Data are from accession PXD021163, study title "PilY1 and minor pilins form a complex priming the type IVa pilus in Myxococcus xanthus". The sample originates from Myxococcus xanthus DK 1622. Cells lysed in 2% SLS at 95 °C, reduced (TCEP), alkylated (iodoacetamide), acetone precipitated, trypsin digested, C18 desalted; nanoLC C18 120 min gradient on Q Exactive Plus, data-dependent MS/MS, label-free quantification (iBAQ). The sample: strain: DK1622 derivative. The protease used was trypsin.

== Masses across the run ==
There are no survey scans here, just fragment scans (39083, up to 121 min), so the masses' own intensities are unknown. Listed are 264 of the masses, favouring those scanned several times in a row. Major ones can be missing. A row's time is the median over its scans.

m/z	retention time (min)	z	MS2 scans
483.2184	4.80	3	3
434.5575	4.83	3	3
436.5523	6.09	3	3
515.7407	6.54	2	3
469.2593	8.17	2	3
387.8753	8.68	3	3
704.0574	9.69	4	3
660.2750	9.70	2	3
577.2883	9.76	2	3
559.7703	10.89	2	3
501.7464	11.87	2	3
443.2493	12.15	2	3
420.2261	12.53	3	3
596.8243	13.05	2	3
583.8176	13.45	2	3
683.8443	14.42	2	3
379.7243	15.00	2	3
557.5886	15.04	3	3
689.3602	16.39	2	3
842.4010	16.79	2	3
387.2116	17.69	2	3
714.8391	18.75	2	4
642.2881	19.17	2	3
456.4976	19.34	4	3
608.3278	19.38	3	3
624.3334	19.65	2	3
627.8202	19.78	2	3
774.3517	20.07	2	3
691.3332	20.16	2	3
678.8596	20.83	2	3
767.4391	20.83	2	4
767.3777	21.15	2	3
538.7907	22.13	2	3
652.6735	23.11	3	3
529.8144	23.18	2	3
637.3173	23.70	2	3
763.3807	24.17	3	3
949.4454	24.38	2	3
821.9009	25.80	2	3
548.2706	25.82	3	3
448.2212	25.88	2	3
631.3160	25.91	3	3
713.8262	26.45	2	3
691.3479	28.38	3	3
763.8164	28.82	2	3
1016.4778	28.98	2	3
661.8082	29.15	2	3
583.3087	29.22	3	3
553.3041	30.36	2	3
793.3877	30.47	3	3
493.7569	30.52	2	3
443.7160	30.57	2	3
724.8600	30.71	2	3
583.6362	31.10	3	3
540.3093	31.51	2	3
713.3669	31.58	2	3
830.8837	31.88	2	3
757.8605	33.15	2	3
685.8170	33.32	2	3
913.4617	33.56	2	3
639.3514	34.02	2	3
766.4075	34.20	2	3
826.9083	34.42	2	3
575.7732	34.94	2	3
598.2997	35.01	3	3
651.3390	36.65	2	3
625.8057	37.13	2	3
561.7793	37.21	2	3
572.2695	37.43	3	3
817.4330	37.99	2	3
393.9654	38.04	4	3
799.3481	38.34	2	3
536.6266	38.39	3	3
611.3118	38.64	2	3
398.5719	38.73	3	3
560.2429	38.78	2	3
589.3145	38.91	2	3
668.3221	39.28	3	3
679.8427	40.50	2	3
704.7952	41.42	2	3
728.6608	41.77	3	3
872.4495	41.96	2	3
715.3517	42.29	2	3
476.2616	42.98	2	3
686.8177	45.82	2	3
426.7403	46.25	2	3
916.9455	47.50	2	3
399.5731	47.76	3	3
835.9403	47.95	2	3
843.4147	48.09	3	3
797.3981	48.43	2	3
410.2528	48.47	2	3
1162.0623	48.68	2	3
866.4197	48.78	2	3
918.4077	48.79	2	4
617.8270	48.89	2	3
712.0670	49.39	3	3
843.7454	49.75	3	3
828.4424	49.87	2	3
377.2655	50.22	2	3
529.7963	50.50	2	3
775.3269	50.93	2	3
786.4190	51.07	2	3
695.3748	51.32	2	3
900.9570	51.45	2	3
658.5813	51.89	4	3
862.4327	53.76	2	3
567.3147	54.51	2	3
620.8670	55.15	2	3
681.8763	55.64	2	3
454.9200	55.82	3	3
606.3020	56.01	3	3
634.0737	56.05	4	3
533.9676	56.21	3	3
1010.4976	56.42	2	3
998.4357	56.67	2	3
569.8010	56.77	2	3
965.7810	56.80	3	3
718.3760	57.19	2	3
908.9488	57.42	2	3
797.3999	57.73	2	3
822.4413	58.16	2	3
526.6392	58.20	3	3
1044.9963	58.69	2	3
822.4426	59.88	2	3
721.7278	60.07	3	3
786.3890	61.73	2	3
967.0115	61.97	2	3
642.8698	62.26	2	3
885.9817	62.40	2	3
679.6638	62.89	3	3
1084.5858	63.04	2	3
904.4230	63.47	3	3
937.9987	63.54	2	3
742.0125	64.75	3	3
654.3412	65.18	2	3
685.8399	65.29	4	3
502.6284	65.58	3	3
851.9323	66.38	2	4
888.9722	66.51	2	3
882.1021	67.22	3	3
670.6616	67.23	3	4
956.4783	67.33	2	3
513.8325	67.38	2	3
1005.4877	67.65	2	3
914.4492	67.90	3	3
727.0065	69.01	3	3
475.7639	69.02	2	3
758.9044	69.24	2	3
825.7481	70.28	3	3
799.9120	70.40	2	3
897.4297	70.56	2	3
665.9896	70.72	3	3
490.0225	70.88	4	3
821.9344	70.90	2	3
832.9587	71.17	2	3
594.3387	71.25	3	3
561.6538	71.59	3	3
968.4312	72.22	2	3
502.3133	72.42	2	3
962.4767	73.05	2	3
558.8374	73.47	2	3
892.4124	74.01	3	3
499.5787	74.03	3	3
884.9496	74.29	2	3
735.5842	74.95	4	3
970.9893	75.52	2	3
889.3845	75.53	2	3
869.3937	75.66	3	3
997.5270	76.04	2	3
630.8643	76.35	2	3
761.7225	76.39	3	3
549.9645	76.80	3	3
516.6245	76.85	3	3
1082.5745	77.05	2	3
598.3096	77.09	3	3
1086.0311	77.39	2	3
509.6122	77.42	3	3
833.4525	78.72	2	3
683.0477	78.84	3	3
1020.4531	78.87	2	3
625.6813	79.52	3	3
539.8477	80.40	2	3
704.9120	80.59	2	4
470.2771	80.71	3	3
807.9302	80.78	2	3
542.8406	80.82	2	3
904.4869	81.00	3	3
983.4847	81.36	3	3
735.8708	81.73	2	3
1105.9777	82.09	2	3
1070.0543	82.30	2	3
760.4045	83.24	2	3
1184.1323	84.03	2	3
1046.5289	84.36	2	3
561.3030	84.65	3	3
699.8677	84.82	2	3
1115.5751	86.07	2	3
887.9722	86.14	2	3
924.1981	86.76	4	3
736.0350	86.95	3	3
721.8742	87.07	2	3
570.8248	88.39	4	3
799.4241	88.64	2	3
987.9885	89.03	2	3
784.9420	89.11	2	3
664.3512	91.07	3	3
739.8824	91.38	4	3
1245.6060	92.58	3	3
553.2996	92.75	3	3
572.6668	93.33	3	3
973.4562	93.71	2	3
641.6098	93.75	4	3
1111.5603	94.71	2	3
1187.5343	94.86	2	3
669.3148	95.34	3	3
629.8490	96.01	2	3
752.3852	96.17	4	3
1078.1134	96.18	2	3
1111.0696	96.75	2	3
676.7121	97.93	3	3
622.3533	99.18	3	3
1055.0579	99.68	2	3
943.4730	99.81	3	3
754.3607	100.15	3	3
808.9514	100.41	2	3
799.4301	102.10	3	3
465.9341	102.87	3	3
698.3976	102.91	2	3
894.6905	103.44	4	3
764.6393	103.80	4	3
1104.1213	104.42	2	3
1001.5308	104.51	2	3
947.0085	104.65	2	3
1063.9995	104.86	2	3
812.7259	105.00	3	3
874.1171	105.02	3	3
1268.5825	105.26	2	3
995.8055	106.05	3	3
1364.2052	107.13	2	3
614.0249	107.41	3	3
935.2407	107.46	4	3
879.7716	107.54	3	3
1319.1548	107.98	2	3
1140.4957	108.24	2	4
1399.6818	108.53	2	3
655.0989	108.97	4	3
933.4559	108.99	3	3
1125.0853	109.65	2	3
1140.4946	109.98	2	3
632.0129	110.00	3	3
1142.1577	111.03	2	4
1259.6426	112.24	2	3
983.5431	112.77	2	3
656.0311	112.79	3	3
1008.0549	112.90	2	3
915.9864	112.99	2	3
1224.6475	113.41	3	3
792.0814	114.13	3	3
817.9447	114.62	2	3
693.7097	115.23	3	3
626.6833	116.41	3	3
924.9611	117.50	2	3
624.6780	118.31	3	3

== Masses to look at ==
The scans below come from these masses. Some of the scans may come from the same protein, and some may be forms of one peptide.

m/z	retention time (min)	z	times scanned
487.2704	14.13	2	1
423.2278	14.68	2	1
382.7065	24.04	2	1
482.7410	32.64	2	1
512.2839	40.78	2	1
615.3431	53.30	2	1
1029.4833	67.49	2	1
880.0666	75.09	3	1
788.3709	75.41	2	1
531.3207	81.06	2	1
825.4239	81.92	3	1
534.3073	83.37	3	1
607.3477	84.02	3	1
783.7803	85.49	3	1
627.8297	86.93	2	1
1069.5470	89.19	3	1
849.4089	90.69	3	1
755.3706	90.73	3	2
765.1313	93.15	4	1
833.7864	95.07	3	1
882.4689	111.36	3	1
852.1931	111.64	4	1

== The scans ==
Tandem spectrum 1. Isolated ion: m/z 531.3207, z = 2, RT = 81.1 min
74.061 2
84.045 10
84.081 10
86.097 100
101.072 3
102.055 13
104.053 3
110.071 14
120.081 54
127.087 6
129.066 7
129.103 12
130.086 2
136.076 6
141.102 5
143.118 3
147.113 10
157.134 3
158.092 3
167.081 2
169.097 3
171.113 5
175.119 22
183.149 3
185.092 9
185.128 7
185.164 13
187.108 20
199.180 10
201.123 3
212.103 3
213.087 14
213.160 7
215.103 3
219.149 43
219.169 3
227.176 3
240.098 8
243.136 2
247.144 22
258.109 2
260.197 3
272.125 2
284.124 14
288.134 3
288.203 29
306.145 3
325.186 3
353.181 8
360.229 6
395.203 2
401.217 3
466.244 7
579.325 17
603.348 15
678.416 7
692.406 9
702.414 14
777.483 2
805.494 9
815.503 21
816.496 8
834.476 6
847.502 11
What each peak is:
175.119,y1
288.203,y2
603.348,y5
702.414,y6
815.503,y7
247.144,b2
360.229,b3
158.092,y1-NH3
219.149,a2
185.164,internal VL-CO
201.123,internal IS
213.160,internal VL
86.097,Imm-L/I
120.081,Imm-F
Possible sequences:
- FVLVISDLR (high)
Protein: Response regulator (MXAN_3738, Q1D601)

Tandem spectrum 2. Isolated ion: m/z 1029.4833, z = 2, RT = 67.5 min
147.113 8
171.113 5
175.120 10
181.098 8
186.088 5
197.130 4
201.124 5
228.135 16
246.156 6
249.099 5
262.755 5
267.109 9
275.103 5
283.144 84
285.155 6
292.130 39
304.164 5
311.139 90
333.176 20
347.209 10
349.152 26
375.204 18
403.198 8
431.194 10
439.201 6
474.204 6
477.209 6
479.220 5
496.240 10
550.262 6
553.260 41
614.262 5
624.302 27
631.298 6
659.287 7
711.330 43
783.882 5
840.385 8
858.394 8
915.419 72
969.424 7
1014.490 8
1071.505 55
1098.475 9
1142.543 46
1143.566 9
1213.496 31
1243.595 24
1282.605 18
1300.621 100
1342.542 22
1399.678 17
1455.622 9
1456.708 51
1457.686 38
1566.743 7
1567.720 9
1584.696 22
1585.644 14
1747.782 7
What each peak is:
147.113,y1
333.176,y3
496.240,y4
553.260,y5
624.302,y6
711.330,y7
858.394,y8
915.419,y9
1014.490,y10
1071.505,y11
1142.543,y12
1243.595,y13
1300.621,y14
1399.678,y15
1456.708,y16
311.139,b2
474.204,b3
659.287,b5
479.220,y4-NH3
840.385,y8-H2O
1282.605,y14-H2O
1566.743,y17-H2O
1567.720,y17-NH3
783.882,y17-H2O^2
283.144,a2
186.088,internal QG
228.135,internal AGV
285.155,internal QGV
292.130,internal YQ
304.164,internal VGF
349.152,internal YQG
Possible sequences:
- YFYQGVGTAGVGFSAGYGEK (high)
Protein: Outer membrane protein beta-barrel domain-containing protein (MXAN_2562, Q1D992)

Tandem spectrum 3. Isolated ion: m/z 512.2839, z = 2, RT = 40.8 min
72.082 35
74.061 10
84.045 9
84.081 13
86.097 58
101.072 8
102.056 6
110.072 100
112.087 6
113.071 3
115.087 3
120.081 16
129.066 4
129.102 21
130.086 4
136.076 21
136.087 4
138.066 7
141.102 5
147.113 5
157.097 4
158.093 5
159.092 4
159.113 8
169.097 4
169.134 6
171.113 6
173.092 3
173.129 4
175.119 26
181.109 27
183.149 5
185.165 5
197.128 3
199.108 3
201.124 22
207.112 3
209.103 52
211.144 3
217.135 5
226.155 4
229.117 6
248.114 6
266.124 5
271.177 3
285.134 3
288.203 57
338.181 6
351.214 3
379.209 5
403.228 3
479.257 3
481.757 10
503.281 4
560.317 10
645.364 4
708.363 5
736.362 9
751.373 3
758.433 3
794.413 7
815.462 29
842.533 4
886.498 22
What each peak is:
175.119,y1
288.203,y2
403.228,y3
815.462,y7
886.498,y8
209.103,b2
266.124,b3
379.209,b4
736.362,b7
158.093,y1-NH3
271.177,y2-NH3
248.114,b3-H2O
181.109,a2
351.214,a4
708.363,a7
503.281,parent-H2O^2
101.072,internal AG-CO
129.066,internal AG
171.113,internal GL
201.124,internal DL-CO
229.117,internal DL
84.045,Imm-E-H2O
86.097,Imm-L/I
102.056,Imm-E
110.072,Imm-H
112.087,Imm-R-NH3
Possible sequences:
- HAGLLEDLR (high)
Protein: Uncharacterized protein (MXAN_7350, Q1CVW5)

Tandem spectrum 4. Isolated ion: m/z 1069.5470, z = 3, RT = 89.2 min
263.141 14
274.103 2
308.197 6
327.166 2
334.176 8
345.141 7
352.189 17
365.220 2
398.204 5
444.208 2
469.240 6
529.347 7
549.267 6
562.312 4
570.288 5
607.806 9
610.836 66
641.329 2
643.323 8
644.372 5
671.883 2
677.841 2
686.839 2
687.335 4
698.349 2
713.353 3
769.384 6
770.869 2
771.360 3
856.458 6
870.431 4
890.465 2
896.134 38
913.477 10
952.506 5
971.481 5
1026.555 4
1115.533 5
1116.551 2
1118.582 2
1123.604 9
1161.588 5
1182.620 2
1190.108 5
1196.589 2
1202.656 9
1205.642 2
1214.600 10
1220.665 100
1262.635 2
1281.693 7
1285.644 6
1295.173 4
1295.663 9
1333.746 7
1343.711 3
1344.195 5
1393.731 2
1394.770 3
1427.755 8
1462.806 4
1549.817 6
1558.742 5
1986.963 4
What each peak is:
529.347,y5
644.372,y6
856.458,y8
913.477,y9
1026.555,y10
1123.604,y11
562.312,y11^2
1220.665,y12
610.836,y12^2
1333.746,y13
1462.806,y14
1549.817,y15
1118.582,y23^2
327.166,b4
398.204,b5
469.240,b6
570.288,b7
641.329,b8
769.384,b9
870.431,b10
971.481,b11
1115.533,b13
1214.600,b14
1285.644,b15
1558.742,b18
1986.963,b22
1202.656,y12-H2O
1196.589,b14-H2O
274.103,internal SAD
308.197,internal LPP
345.141,internal ASAD
365.220,internal PPLG
Possible sequences:
- APSAAATAQTTSGVASADVSELPPLGPDDLGALR (high)
Protein: Uncharacterized protein (MXAN_7350, Q1CVW5)

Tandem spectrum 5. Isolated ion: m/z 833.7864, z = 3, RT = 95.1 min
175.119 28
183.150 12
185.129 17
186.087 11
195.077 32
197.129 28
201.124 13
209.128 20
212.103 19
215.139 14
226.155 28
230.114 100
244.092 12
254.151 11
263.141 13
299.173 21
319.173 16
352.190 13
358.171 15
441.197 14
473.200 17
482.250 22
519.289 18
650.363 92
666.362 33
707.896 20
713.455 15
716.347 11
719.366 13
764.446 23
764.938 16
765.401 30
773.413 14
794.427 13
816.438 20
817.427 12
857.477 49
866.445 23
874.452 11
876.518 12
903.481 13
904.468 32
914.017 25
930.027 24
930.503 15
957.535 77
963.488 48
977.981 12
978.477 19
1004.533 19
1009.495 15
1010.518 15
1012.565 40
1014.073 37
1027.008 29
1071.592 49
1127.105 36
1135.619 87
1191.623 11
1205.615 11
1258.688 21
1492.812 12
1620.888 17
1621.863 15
What each peak is:
175.119,y1
650.363,y6
866.445,y8
963.488,y9
482.250,y9^2
1258.688,y12
707.896,y13^2
857.477,y15^2
914.017,y16^2
957.535,y17^2
1014.073,y18^2
1071.592,y19^2
1135.619,y20^2
230.114,b2
358.171,b3
473.200,b4
1127.105,y20-NH3^2
212.103,b2-H2O
197.129,internal PV
201.124,internal LS
244.092,internal QD
Possible sequences:
- TQQDLSLWIRPVVPTN[+0.9840]GVFATR (high)
Protein: Peptidase, M16 (Pitrilysin) family (MXAN_2091, Q1DAK3)

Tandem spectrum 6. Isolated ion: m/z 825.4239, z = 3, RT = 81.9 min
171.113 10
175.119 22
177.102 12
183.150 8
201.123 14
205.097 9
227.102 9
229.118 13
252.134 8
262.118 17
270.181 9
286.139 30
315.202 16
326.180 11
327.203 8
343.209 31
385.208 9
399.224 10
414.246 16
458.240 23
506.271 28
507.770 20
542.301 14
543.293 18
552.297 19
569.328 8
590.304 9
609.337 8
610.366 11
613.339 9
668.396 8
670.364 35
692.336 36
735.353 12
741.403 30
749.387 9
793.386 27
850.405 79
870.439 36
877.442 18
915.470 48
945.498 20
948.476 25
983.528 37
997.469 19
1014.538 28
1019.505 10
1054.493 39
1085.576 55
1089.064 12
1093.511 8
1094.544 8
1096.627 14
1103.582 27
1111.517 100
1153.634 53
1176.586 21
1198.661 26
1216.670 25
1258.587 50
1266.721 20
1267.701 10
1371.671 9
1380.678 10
What each peak is:
175.119,y1
343.209,y3
506.271,y4
692.336,y6
793.386,y7
850.405,y8
997.469,y9
1054.493,y10
1111.517,y11
1258.587,y12
1371.671,y13
1089.064,y21^2
227.102,b2
1103.582,b11
552.297,b11^2
1216.670,b12
326.180,y3-NH3
1093.511,y11-H2O
590.304,b6-H2O
915.470,b9-H2O
458.240,b9-H2O^2
1014.538,b10-H2O
507.770,b10-H2O^2
1085.576,b11-H2O
543.293,b11-H2O^2
1198.661,b12-H2O
171.113,internal VA
177.102,internal FG-CO
201.123,internal VE-CO
205.097,internal FG
229.118,internal VE
262.118,internal FGG
399.224,internal VEVA
Possible sequences:
- EPAPGRPVEVALFGGFGTGEYPAR (high)
Protein: Uncharacterized protein (MXAN_7350, Q1CVW5)
Likely also present: AAELLGIDVSTIHRR, 2+, precursor 825.96. Ions: b4 385.208, b7 668.396, y9 1096.627, y11 1266.721

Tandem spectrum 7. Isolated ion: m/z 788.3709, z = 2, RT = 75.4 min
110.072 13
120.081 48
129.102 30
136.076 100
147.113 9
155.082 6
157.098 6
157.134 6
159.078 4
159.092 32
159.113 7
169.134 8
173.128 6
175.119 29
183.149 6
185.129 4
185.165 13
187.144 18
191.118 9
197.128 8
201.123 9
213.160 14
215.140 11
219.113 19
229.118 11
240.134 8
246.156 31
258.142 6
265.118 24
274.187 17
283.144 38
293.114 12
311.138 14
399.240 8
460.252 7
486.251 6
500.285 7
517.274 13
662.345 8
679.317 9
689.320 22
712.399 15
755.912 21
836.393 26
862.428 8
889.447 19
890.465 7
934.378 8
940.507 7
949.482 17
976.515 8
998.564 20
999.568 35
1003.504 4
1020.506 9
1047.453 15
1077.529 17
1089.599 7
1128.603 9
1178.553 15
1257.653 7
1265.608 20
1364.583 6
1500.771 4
What each peak is:
175.119,y1
246.156,y2
517.274,y5
689.320,y7
836.393,y8
949.482,y9
1020.506,y10
1077.529,y11
1265.608,y13
311.138,b2
283.144,a2
129.102,internal VG-CO
157.098,internal VG
157.134,internal AL-CO
159.078,internal TG
185.129,internal AL
120.081,Imm-F
136.076,Imm-Y
Possible sequences:
- YFSTGALFGDVGDAR (fairly high)
Protein: Luciferase-like monooxygenase family protein (MXAN_3937, Q1D5F6)

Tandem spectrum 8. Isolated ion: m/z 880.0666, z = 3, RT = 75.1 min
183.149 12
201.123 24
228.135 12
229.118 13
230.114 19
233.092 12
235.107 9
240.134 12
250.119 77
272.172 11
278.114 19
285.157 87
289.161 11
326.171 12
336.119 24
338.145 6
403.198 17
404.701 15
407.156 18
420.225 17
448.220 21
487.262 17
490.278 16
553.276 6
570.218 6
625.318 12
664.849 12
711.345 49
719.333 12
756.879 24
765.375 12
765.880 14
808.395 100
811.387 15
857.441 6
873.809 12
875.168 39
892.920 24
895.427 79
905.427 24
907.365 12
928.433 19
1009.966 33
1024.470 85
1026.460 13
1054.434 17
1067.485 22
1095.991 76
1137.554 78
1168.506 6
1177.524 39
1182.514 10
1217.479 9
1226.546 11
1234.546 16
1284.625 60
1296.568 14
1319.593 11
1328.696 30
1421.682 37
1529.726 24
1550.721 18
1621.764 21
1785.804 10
What each peak is:
289.161,y2
553.276,y4
711.345,y6
808.395,y7
404.701,y7^2
895.427,y8
1024.470,y9
1137.554,y10
1284.625,y11
1421.682,y12
1550.721,y13
1621.764,y14
811.387,y14^2
892.920,y15^2
928.433,y16^2
1009.966,y17^2
1067.485,y18^2
1095.991,y19^2
1177.524,y20^2
1234.546,y21^2
285.157,b3
448.220,b4
420.225,a4
1319.593,parent^2
228.135,internal LN
235.107,internal YA
250.119,internal NY-CO
278.114,internal NY
336.119,internal YGD
338.145,internal AEH
407.156,internal GDYA
Possible sequences:
- GLNYGDYAYAEHFIESPGTTYNR (high)
Protein: Peptidase, M16 (Pitrilysin) family (MXAN_2091, Q1DAK3)

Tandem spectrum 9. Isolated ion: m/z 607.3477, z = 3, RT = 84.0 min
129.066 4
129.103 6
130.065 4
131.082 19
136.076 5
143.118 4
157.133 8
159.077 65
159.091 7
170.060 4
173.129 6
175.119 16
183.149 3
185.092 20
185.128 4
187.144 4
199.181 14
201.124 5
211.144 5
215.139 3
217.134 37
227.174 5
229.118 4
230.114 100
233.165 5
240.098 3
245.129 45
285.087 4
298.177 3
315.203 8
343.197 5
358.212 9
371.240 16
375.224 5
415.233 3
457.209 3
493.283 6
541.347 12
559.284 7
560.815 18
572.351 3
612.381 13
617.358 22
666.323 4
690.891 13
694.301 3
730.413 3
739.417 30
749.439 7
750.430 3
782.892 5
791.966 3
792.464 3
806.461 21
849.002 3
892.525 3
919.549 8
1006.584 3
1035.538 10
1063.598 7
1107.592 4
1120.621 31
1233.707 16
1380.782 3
What each peak is:
175.119,y1
371.240,y3
541.347,y5
612.381,y6
749.439,y7
375.224,y7^2
806.461,y8
919.549,y9
1006.584,y10
1063.598,y11
1120.621,y12
560.815,y12^2
1233.707,y13
617.358,y13^2
1380.782,y14
690.891,y14^2
739.417,y15^2
159.077,b2
230.114,b3
343.197,b4
730.413,y15-H2O^2
131.082,a2
315.203,a4
129.066,internal AG
157.133,internal AL-CO
173.129,internal SL-CO
183.149,internal LP-CO
185.128,internal AL
201.124,internal SL
211.144,internal LP
217.134,internal PF-CO
245.129,internal PF
358.212,internal LPF
415.233,internal PFLG
559.284,internal PFLGGS
Possible sequences:
- SAALPFLGGSLGHAGLPVR (high)
Protein: Uncharacterized protein (MXAN_7350, Q1CVW5)

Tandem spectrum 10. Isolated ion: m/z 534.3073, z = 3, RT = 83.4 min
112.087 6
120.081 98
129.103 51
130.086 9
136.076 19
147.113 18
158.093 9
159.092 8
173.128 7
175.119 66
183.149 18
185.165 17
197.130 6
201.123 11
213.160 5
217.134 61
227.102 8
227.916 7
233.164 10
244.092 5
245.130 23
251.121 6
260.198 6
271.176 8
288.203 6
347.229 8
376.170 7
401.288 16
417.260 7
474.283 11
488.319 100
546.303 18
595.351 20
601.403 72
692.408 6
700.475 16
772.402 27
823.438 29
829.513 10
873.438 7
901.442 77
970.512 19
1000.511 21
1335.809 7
What each peak is:
175.119,y1
288.203,y2
401.288,y3
488.319,y4
601.403,y5
700.475,y6
829.513,y7
417.260,b3
546.303,b4
772.402,b6
901.442,b7
1000.511,b8
158.093,y1-NH3
271.176,y2-NH3
233.164,a2
173.128,internal LS-CO
185.165,internal VL-CO
201.123,internal LS
213.160,internal VL
227.102,internal EP
112.087,Imm-R-NH3
120.081,Imm-F
Possible sequences:
- FLREPEEVLSLIR (high)
Protein: Uncharacterized protein (MXAN_7350, Q1CVW5)

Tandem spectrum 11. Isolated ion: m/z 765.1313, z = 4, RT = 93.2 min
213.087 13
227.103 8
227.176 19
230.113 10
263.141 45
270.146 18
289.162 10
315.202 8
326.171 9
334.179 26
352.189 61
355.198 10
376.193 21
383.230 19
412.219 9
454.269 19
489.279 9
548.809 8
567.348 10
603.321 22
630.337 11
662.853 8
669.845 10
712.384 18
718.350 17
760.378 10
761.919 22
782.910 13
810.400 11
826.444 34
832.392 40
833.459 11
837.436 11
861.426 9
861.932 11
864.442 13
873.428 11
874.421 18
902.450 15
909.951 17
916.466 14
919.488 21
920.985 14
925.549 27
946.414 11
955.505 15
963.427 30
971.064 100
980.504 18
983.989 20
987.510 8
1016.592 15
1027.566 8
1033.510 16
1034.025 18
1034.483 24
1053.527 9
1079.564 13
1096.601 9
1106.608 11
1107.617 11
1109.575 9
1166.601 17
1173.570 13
What each peak is:
289.162,y3
376.193,y4
489.279,y5
603.321,y6
718.350,y7
832.392,y8
963.427,y9
1034.483,y10
230.113,b3
1027.566,b10
662.853,b13^2
712.384,b14^2
761.919,b15^2
826.444,b16^2
919.488,b17^2
946.414,y9-NH3
412.219,b5-H2O
1106.608,b11-H2O
1107.617,b11-H2O iso1
Possible sequences:
- TAGISLPLHHPAEVVEWWAMNDNLSGGR (high)
Protein: Luciferase-like monooxygenase family protein (MXAN_3937, Q1D5F6)

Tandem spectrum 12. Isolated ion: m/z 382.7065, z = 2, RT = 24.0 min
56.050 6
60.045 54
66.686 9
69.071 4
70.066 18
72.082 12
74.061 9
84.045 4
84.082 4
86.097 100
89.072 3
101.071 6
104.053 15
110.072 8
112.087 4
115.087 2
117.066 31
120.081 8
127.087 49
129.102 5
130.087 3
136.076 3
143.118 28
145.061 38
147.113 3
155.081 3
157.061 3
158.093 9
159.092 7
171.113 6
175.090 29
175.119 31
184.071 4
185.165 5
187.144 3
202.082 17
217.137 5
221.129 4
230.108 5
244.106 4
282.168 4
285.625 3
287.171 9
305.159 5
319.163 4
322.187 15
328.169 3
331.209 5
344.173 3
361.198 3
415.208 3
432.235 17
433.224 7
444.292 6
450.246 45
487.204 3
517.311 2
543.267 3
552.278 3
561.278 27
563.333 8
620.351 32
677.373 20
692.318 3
What each peak is:
175.119,y1
322.187,y2
450.246,y3
563.333,y4
282.168,y4^2
620.351,y5
677.373,y6
145.061,b2
202.082,b3
158.093,y1-NH3
305.159,y2-NH3
432.235,y3-H2O
433.224,y3-NH3
184.071,b3-H2O
60.045,a1
117.066,a2
143.118,internal GI-CO
171.113,internal GI
84.045,Imm-Q-NH3
86.097,Imm-L/I
101.071,Imm-Q
112.087,Imm-R-NH3
120.081,Imm-F
Possible sequences:
- SGGIQFR (high)
Protein: Outer membrane protein beta-barrel domain-containing protein (MXAN_2562, Q1D992)

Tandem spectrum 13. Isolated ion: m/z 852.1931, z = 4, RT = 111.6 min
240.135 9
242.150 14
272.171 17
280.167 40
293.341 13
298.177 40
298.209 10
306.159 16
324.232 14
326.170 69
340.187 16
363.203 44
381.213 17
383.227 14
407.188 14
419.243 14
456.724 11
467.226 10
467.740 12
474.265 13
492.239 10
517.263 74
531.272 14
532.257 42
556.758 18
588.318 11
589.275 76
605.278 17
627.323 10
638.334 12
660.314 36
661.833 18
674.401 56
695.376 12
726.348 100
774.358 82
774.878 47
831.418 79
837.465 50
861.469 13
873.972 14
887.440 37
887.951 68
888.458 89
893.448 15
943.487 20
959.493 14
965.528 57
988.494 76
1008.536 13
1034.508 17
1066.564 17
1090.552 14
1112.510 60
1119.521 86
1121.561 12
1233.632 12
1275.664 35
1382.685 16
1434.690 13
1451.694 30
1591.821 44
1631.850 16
What each peak is:
306.159,y2
532.257,y4
589.275,y5
660.314,y6
774.358,y7
887.440,y8
988.494,y9
1119.521,y10
1434.690,y13
605.278,b5
407.188,b7^2
456.724,b8^2
492.239,b9^2
1112.510,b10
556.758,b10^2
661.833,b12^2
1451.694,b13
726.348,b13^2
774.878,b14^2
831.418,b15^2
887.951,b16^2
280.167,internal PVT-H2O
298.177,internal PVT
340.187,internal EPL
888.458,b16^2 iso1
Possible sequences:
- RGEFDAHVAEPLEPLLPVTTLMTLNAGPEMR isolated at M+1 (high)
Protein: Uncharacterized protein (MXAN_7350, Q1CVW5)

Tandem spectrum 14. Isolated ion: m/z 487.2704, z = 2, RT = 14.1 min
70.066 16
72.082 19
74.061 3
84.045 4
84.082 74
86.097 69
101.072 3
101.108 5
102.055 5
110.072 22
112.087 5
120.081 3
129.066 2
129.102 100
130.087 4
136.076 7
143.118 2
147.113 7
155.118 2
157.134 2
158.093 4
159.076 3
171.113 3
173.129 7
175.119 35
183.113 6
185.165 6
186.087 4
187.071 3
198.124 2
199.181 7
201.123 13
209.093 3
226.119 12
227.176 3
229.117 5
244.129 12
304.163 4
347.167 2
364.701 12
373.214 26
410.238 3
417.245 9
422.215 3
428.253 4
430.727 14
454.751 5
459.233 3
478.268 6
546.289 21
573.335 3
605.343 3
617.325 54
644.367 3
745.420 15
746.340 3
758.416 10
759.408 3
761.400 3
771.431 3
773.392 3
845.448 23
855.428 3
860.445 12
What each peak is:
175.119,y1
304.163,y2
417.245,y3
546.289,y4
617.325,y5
745.420,y6
373.214,y6^2
860.445,y7
430.727,y7^2
229.117,b2
428.253,b4
158.093,y1-NH3
364.701,y6-NH3^2
422.215,y7-NH3^2
410.238,b4-H2O
201.123,a2
478.268,parent-H2O^2
244.129,internal DK
84.045,Imm-E-H2O
84.082,Imm-K-NH3
86.097,Imm-L/I
101.108,Imm-K
102.055,Imm-E
112.087,Imm-R-NH3
Possible sequences:
- LDKAELER (high)
Protein: Peptidase, M16 (Pitrilysin) family (MXAN_2091, Q1DAK3)

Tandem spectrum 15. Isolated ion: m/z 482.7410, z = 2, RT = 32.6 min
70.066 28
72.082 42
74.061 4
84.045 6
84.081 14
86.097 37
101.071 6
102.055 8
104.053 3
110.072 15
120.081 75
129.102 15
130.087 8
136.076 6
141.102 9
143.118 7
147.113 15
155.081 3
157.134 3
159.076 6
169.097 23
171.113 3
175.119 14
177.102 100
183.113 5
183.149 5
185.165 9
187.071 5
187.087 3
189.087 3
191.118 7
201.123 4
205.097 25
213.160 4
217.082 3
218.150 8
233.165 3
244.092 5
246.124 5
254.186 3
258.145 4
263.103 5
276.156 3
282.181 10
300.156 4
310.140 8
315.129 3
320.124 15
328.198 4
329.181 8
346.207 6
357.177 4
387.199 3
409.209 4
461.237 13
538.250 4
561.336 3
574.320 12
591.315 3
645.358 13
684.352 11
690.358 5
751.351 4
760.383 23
What each peak is:
147.113,y1
218.150,y2
346.207,y3
461.237,y4
574.320,y5
645.358,y6
760.383,y7
205.097,b2
320.124,b3
129.102,y1-H2O
130.087,y1-NH3
201.123,y2-NH3
328.198,y3-H2O
329.181,y3-NH3
187.087,b2-H2O
177.102,a2
159.076,internal DA-CO
187.071,internal DA
244.092,internal DQ
263.103,internal FD
300.156,internal DAL
315.129,internal DQA
357.177,internal LDQ
84.045,Imm-Q-NH3
84.081,Imm-K-NH3
86.097,Imm-L/I
101.071,Imm-Q
120.081,Imm-F
Possible sequences:
- GFDALDQAK (high)
Protein: Patatin-like phospholipase family protein (MXAN_1969, Q1DAW9)

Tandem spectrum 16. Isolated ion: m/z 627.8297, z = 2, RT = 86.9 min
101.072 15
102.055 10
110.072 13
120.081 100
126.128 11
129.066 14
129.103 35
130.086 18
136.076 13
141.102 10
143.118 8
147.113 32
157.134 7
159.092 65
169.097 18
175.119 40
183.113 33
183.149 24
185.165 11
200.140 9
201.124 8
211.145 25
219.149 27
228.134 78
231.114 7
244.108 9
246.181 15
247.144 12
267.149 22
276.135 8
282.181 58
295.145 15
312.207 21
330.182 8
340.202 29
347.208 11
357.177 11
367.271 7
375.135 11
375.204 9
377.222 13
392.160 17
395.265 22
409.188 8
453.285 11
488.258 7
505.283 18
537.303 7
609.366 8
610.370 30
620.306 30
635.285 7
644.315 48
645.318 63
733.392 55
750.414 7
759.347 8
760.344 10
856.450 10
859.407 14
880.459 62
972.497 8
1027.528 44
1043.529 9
What each peak is:
147.113,y1
246.181,y2
377.222,y3
505.283,y4
620.306,y5
733.392,y6
880.459,y7
1027.528,y8
129.066,b2
228.134,b3
375.204,b4
129.103,y1-H2O
130.086,y1-NH3
488.258,y4-NH3
101.072,a2
200.140,a3
347.208,a4
357.177,internal LDQ
375.135,internal DQM
120.081,Imm-F
Possible sequences:
- GAVFFLDQMVK (high)
Protein: Peptidase, M16 (Pitrilysin) family (MXAN_2091, Q1DAK3)

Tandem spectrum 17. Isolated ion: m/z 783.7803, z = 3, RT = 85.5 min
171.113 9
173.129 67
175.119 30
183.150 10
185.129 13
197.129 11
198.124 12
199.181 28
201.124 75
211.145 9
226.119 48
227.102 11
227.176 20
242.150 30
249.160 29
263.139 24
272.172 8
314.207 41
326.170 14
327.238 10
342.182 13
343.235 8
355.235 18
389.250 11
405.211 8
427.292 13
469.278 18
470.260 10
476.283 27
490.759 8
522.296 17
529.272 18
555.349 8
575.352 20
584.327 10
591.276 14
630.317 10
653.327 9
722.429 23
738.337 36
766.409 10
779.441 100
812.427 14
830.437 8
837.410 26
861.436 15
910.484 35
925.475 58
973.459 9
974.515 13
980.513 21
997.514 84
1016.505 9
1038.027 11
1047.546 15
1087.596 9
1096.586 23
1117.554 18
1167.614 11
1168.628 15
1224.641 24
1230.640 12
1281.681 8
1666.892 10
What each peak is:
175.119,y1
389.250,y3
476.283,y4
575.352,y5
779.441,y7
910.484,y8
997.514,y9
1096.586,y10
1167.614,y11
1666.892,y16
201.124,b2
314.207,b3
427.292,b4
555.349,b5
173.129,a2
171.113,internal AV
199.181,internal II-CO
227.176,internal II
242.150,internal IQ
355.235,internal IIQ
Possible sequences:
- TVIIQKPTLSTAVSMGFVSTIR (high)
Protein: Peptidase, M16 (Pitrilysin) family (MXAN_2091, Q1DAK3)

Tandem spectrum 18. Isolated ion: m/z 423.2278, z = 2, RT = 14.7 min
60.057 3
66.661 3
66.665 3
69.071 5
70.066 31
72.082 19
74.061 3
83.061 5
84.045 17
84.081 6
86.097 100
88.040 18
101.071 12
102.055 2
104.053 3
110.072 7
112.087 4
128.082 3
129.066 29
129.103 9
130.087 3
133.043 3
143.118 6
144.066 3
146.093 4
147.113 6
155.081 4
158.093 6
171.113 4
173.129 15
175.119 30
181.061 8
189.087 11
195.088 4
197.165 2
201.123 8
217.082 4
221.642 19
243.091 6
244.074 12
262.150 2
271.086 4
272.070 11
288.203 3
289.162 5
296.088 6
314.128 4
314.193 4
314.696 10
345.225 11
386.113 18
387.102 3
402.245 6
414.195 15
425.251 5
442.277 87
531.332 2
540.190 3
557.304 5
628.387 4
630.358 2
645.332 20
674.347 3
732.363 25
What each peak is:
175.119,y1
289.162,y3
402.245,y4
645.332,y7
732.363,y8
201.123,b2
158.093,y1-NH3
173.129,a2
84.045,Imm-E-H2O
86.097,Imm-L/I
102.055,Imm-E
112.087,Imm-R-NH3
Possible sequences:
- ISGGELGGR (high)
Protein: Response regulator (MXAN_3738, Q1D601)

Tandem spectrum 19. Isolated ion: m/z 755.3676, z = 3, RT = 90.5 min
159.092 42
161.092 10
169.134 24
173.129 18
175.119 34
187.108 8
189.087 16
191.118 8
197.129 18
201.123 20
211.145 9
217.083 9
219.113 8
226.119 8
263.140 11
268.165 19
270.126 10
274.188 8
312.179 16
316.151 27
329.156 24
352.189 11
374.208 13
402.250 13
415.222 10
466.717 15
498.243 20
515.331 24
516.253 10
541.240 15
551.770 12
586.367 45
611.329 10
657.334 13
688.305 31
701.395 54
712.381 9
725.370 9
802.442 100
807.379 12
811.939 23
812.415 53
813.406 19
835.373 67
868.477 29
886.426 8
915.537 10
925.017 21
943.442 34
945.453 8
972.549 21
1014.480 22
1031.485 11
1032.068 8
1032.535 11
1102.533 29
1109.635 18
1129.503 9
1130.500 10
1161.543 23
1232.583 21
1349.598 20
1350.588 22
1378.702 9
What each peak is:
175.119,y1
312.179,y2
498.243,y4
611.329,y5
725.370,y6
943.442,y8
1014.480,y9
1161.543,y10
1232.583,y11
329.156,b3
541.240,b5
688.305,b6
835.373,b7
466.717,b8^2
1031.485,b9
516.253,b9^2
1102.533,b10
551.770,b10^2
657.334,y12-H2O^2
807.379,a7
268.165,internal PVA
Possible sequences:
- RGDPDFFPVAFAMSNLGEHR isolated at M+1 (high)
Protein: Peptidase, M16 (Pitrilysin) family (MXAN_2091, Q1DAK3)

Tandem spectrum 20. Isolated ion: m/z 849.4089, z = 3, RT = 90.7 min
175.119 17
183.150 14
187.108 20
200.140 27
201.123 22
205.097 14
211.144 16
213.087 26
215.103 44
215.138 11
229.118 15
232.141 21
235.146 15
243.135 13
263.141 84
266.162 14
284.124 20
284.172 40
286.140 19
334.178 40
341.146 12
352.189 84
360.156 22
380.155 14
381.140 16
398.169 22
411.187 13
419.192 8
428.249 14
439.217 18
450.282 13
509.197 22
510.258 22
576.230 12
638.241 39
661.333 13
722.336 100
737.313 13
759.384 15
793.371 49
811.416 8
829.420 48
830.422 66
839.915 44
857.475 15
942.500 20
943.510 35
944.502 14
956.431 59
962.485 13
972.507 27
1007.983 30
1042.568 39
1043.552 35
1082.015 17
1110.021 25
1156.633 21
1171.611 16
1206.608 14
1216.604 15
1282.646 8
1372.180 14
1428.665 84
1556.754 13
What each peak is:
439.217,y3
510.258,y4
722.336,y6
793.371,y7
956.431,y8
1216.604,y10
1428.665,y12
1556.754,y13
1007.983,y18^2
1110.021,y20^2
215.103,b2
187.108,a2
284.124,internal APD
286.140,internal DLG
360.156,internal PDF
576.230,internal PDAYE
Possible sequences:
- VDLGFGSGWAKPDFIYAPDAYEK (fairly high)
Protein: Luciferase-like monooxygenase family protein (MXAN_3937, Q1D5F6)

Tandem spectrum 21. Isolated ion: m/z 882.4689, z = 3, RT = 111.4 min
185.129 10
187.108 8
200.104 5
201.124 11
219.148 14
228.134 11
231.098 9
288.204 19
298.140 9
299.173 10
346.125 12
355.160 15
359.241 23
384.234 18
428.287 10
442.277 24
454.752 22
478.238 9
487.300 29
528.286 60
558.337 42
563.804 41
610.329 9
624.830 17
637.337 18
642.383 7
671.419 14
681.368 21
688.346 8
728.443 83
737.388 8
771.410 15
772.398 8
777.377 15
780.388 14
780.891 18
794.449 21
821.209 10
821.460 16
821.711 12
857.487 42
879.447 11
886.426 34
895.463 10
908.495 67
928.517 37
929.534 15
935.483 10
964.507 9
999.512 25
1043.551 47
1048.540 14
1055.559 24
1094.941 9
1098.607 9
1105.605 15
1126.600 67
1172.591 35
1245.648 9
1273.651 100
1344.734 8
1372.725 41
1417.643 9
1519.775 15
What each peak is:
288.204,y2
359.241,y3
487.300,y4
558.337,y5
671.419,y6
728.443,y7
857.487,y8
928.517,y9
1043.551,y10
1172.591,y11
1519.775,y14
384.234,b3
610.329,b5
681.368,b6
794.449,b7
908.495,b8
454.752,b8^2
1055.559,b9
528.286,b9^2
1126.600,b10
563.804,b10^2
1273.651,b11
637.337,b11^2
1372.725,b12
737.388,b13^2
886.426,b16-NH3^2
1098.607,a10
1344.734,a12
185.129,internal AL
200.104,internal AQ
201.124,internal VT
228.134,internal VQ
231.098,internal TE
298.140,internal PEA
299.173,internal ALN
346.125,internal TED
355.160,internal QPE
Possible sequences:
- RVQPEALNFAFVTEDAEGLAQALR (fairly high)
Protein: Peptidase, M16 (Pitrilysin) family (MXAN_2091, Q1DAK3)

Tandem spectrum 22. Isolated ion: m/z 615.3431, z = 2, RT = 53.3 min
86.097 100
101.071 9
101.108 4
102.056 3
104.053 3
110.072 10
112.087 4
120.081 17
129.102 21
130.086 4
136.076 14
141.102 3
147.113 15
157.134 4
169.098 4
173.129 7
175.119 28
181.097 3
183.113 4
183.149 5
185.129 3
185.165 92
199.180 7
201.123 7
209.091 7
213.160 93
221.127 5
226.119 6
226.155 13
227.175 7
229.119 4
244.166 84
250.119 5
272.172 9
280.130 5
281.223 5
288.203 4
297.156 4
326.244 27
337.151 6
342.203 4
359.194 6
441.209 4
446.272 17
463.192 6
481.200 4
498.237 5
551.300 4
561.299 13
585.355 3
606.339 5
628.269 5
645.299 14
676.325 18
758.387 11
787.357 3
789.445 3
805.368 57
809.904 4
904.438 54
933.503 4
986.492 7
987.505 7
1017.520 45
What each peak is:
175.119,y1
288.203,y2
446.272,y4
561.299,y5
676.325,y6
805.368,y7
904.438,y8
1017.520,y9
213.160,b2
326.244,b3
787.357,y7-H2O
185.165,a2
606.339,parent-H2O^2
173.129,internal SL-CO
183.113,internal SL-H2O
199.180,internal LL-CO
201.123,internal SL
227.175,internal LL
229.119,internal VE
342.203,internal LVE
86.097,Imm-L/I
102.056,Imm-E
112.087,Imm-R-NH3
Possible sequences:
- VLLVEDDASLR (high)
Protein: Response regulator (MXAN_3738, Q1D601)

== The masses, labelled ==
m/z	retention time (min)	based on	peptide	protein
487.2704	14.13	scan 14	LDKAELER	Peptidase, M16 (Pitrilysin) family (Q1DAK3)
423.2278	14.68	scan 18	ISGGELGGR	Response regulator (Q1D601)
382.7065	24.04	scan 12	SGGIQFR	Outer membrane protein beta-barrel domain-containing protein (Q1D992)
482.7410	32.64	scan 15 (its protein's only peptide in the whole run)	GFDALDQAK	Patatin-like phospholipase family protein (Q1DAW9) (rests on one peptide)
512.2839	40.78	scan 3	HAGLLEDLR	Uncharacterized protein (Q1CVW5)
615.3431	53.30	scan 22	VLLVEDDASLR	Response regulator (Q1D601)
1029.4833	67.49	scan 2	YFYQGVGTAGVGFSAGYGEK	Outer membrane protein beta-barrel domain-containing protein (Q1D992)
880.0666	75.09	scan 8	GLNYGDYAYAEHFIESPGTTYNR	Peptidase, M16 (Pitrilysin) family (Q1DAK3)
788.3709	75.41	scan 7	YFSTGALFGDVGDAR	Luciferase-like monooxygenase family protein (Q1D5F6)
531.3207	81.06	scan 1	FVLVISDLR	Response regulator (Q1D601)
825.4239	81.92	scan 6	EPAPGRPVEVALFGGFGTGEYPAR	Uncharacterized protein (Q1CVW5)
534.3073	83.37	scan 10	FLREPEEVLSLIR	Uncharacterized protein (Q1CVW5)
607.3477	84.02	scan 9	SAALPFLGGSLGHAGLPVR	Uncharacterized protein (Q1CVW5)
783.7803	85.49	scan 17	TVIIQKPTLSTAVSMGFVSTIR	Peptidase, M16 (Pitrilysin) family (Q1DAK3)
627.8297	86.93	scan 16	GAVFFLDQMVK	Peptidase, M16 (Pitrilysin) family (Q1DAK3)
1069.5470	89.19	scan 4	APSAAATAQTTSGVASADVSELPPLGPDDLGALR	Uncharacterized protein (Q1CVW5)
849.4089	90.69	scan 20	VDLGFGSGWAKPDFIYAPDAYEK	Luciferase-like monooxygenase family protein (Q1D5F6)
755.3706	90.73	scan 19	RGDPDFFPVAFAMSNLGEHR isolated at M+1	Peptidase, M16 (Pitrilysin) family (Q1DAK3)
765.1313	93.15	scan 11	TAGISLPLHHPAEVVEWWAMNDNLSGGR	Luciferase-like monooxygenase family protein (Q1D5F6)
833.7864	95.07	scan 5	TQQDLSLWIRPVVPTN[+0.9840]GVFATR	Peptidase, M16 (Pitrilysin) family (Q1DAK3)
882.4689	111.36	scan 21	RVQPEALNFAFVTEDAEGLAQALR	Peptidase, M16 (Pitrilysin) family (Q1DAK3)
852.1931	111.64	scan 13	RGEFDAHVAEPLEPLLPVTTLMTLNAGPEMR isolated at M+1	Uncharacterized protein (Q1CVW5)

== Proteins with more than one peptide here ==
- Scans 1, 18 and 22: 3 peptides of Response regulator (MXAN_3738, Q1D601). These scans cover residues 3-13 and 44-61 of its 224 residues.
- Scans 2 and 12: 2 peptides of Outer membrane protein beta-barrel domain-containing protein (MXAN_2562, Q1D992). These scans cover residues 55-61 and 99-118 of its 260 residues.
- Scans 3, 4, 6, 9, 10 and 13: 6 peptides of Uncharacterized protein (MXAN_7350, Q1CVW5). These scans cover residues 46-79, 82-94, 207-230, 258-288, 377-385 and 411-429 of its 513 residues.
- Scans 5, 8, 14, 16, 17, 19 and 21: 7 peptides of Peptidase, M16 (Pitrilysin) family (MXAN_2091, Q1DAK3). These scans cover residues 167-174, 285-326, 341-363, 369-401 and 468-491 of its 538 residues.
- Scans 7, 11 and 20: 3 peptides of Luciferase-like monooxygenase family protein (MXAN_3937, Q1D5F6). These scans cover residues 92-142 and 310-324 of its 366 residues.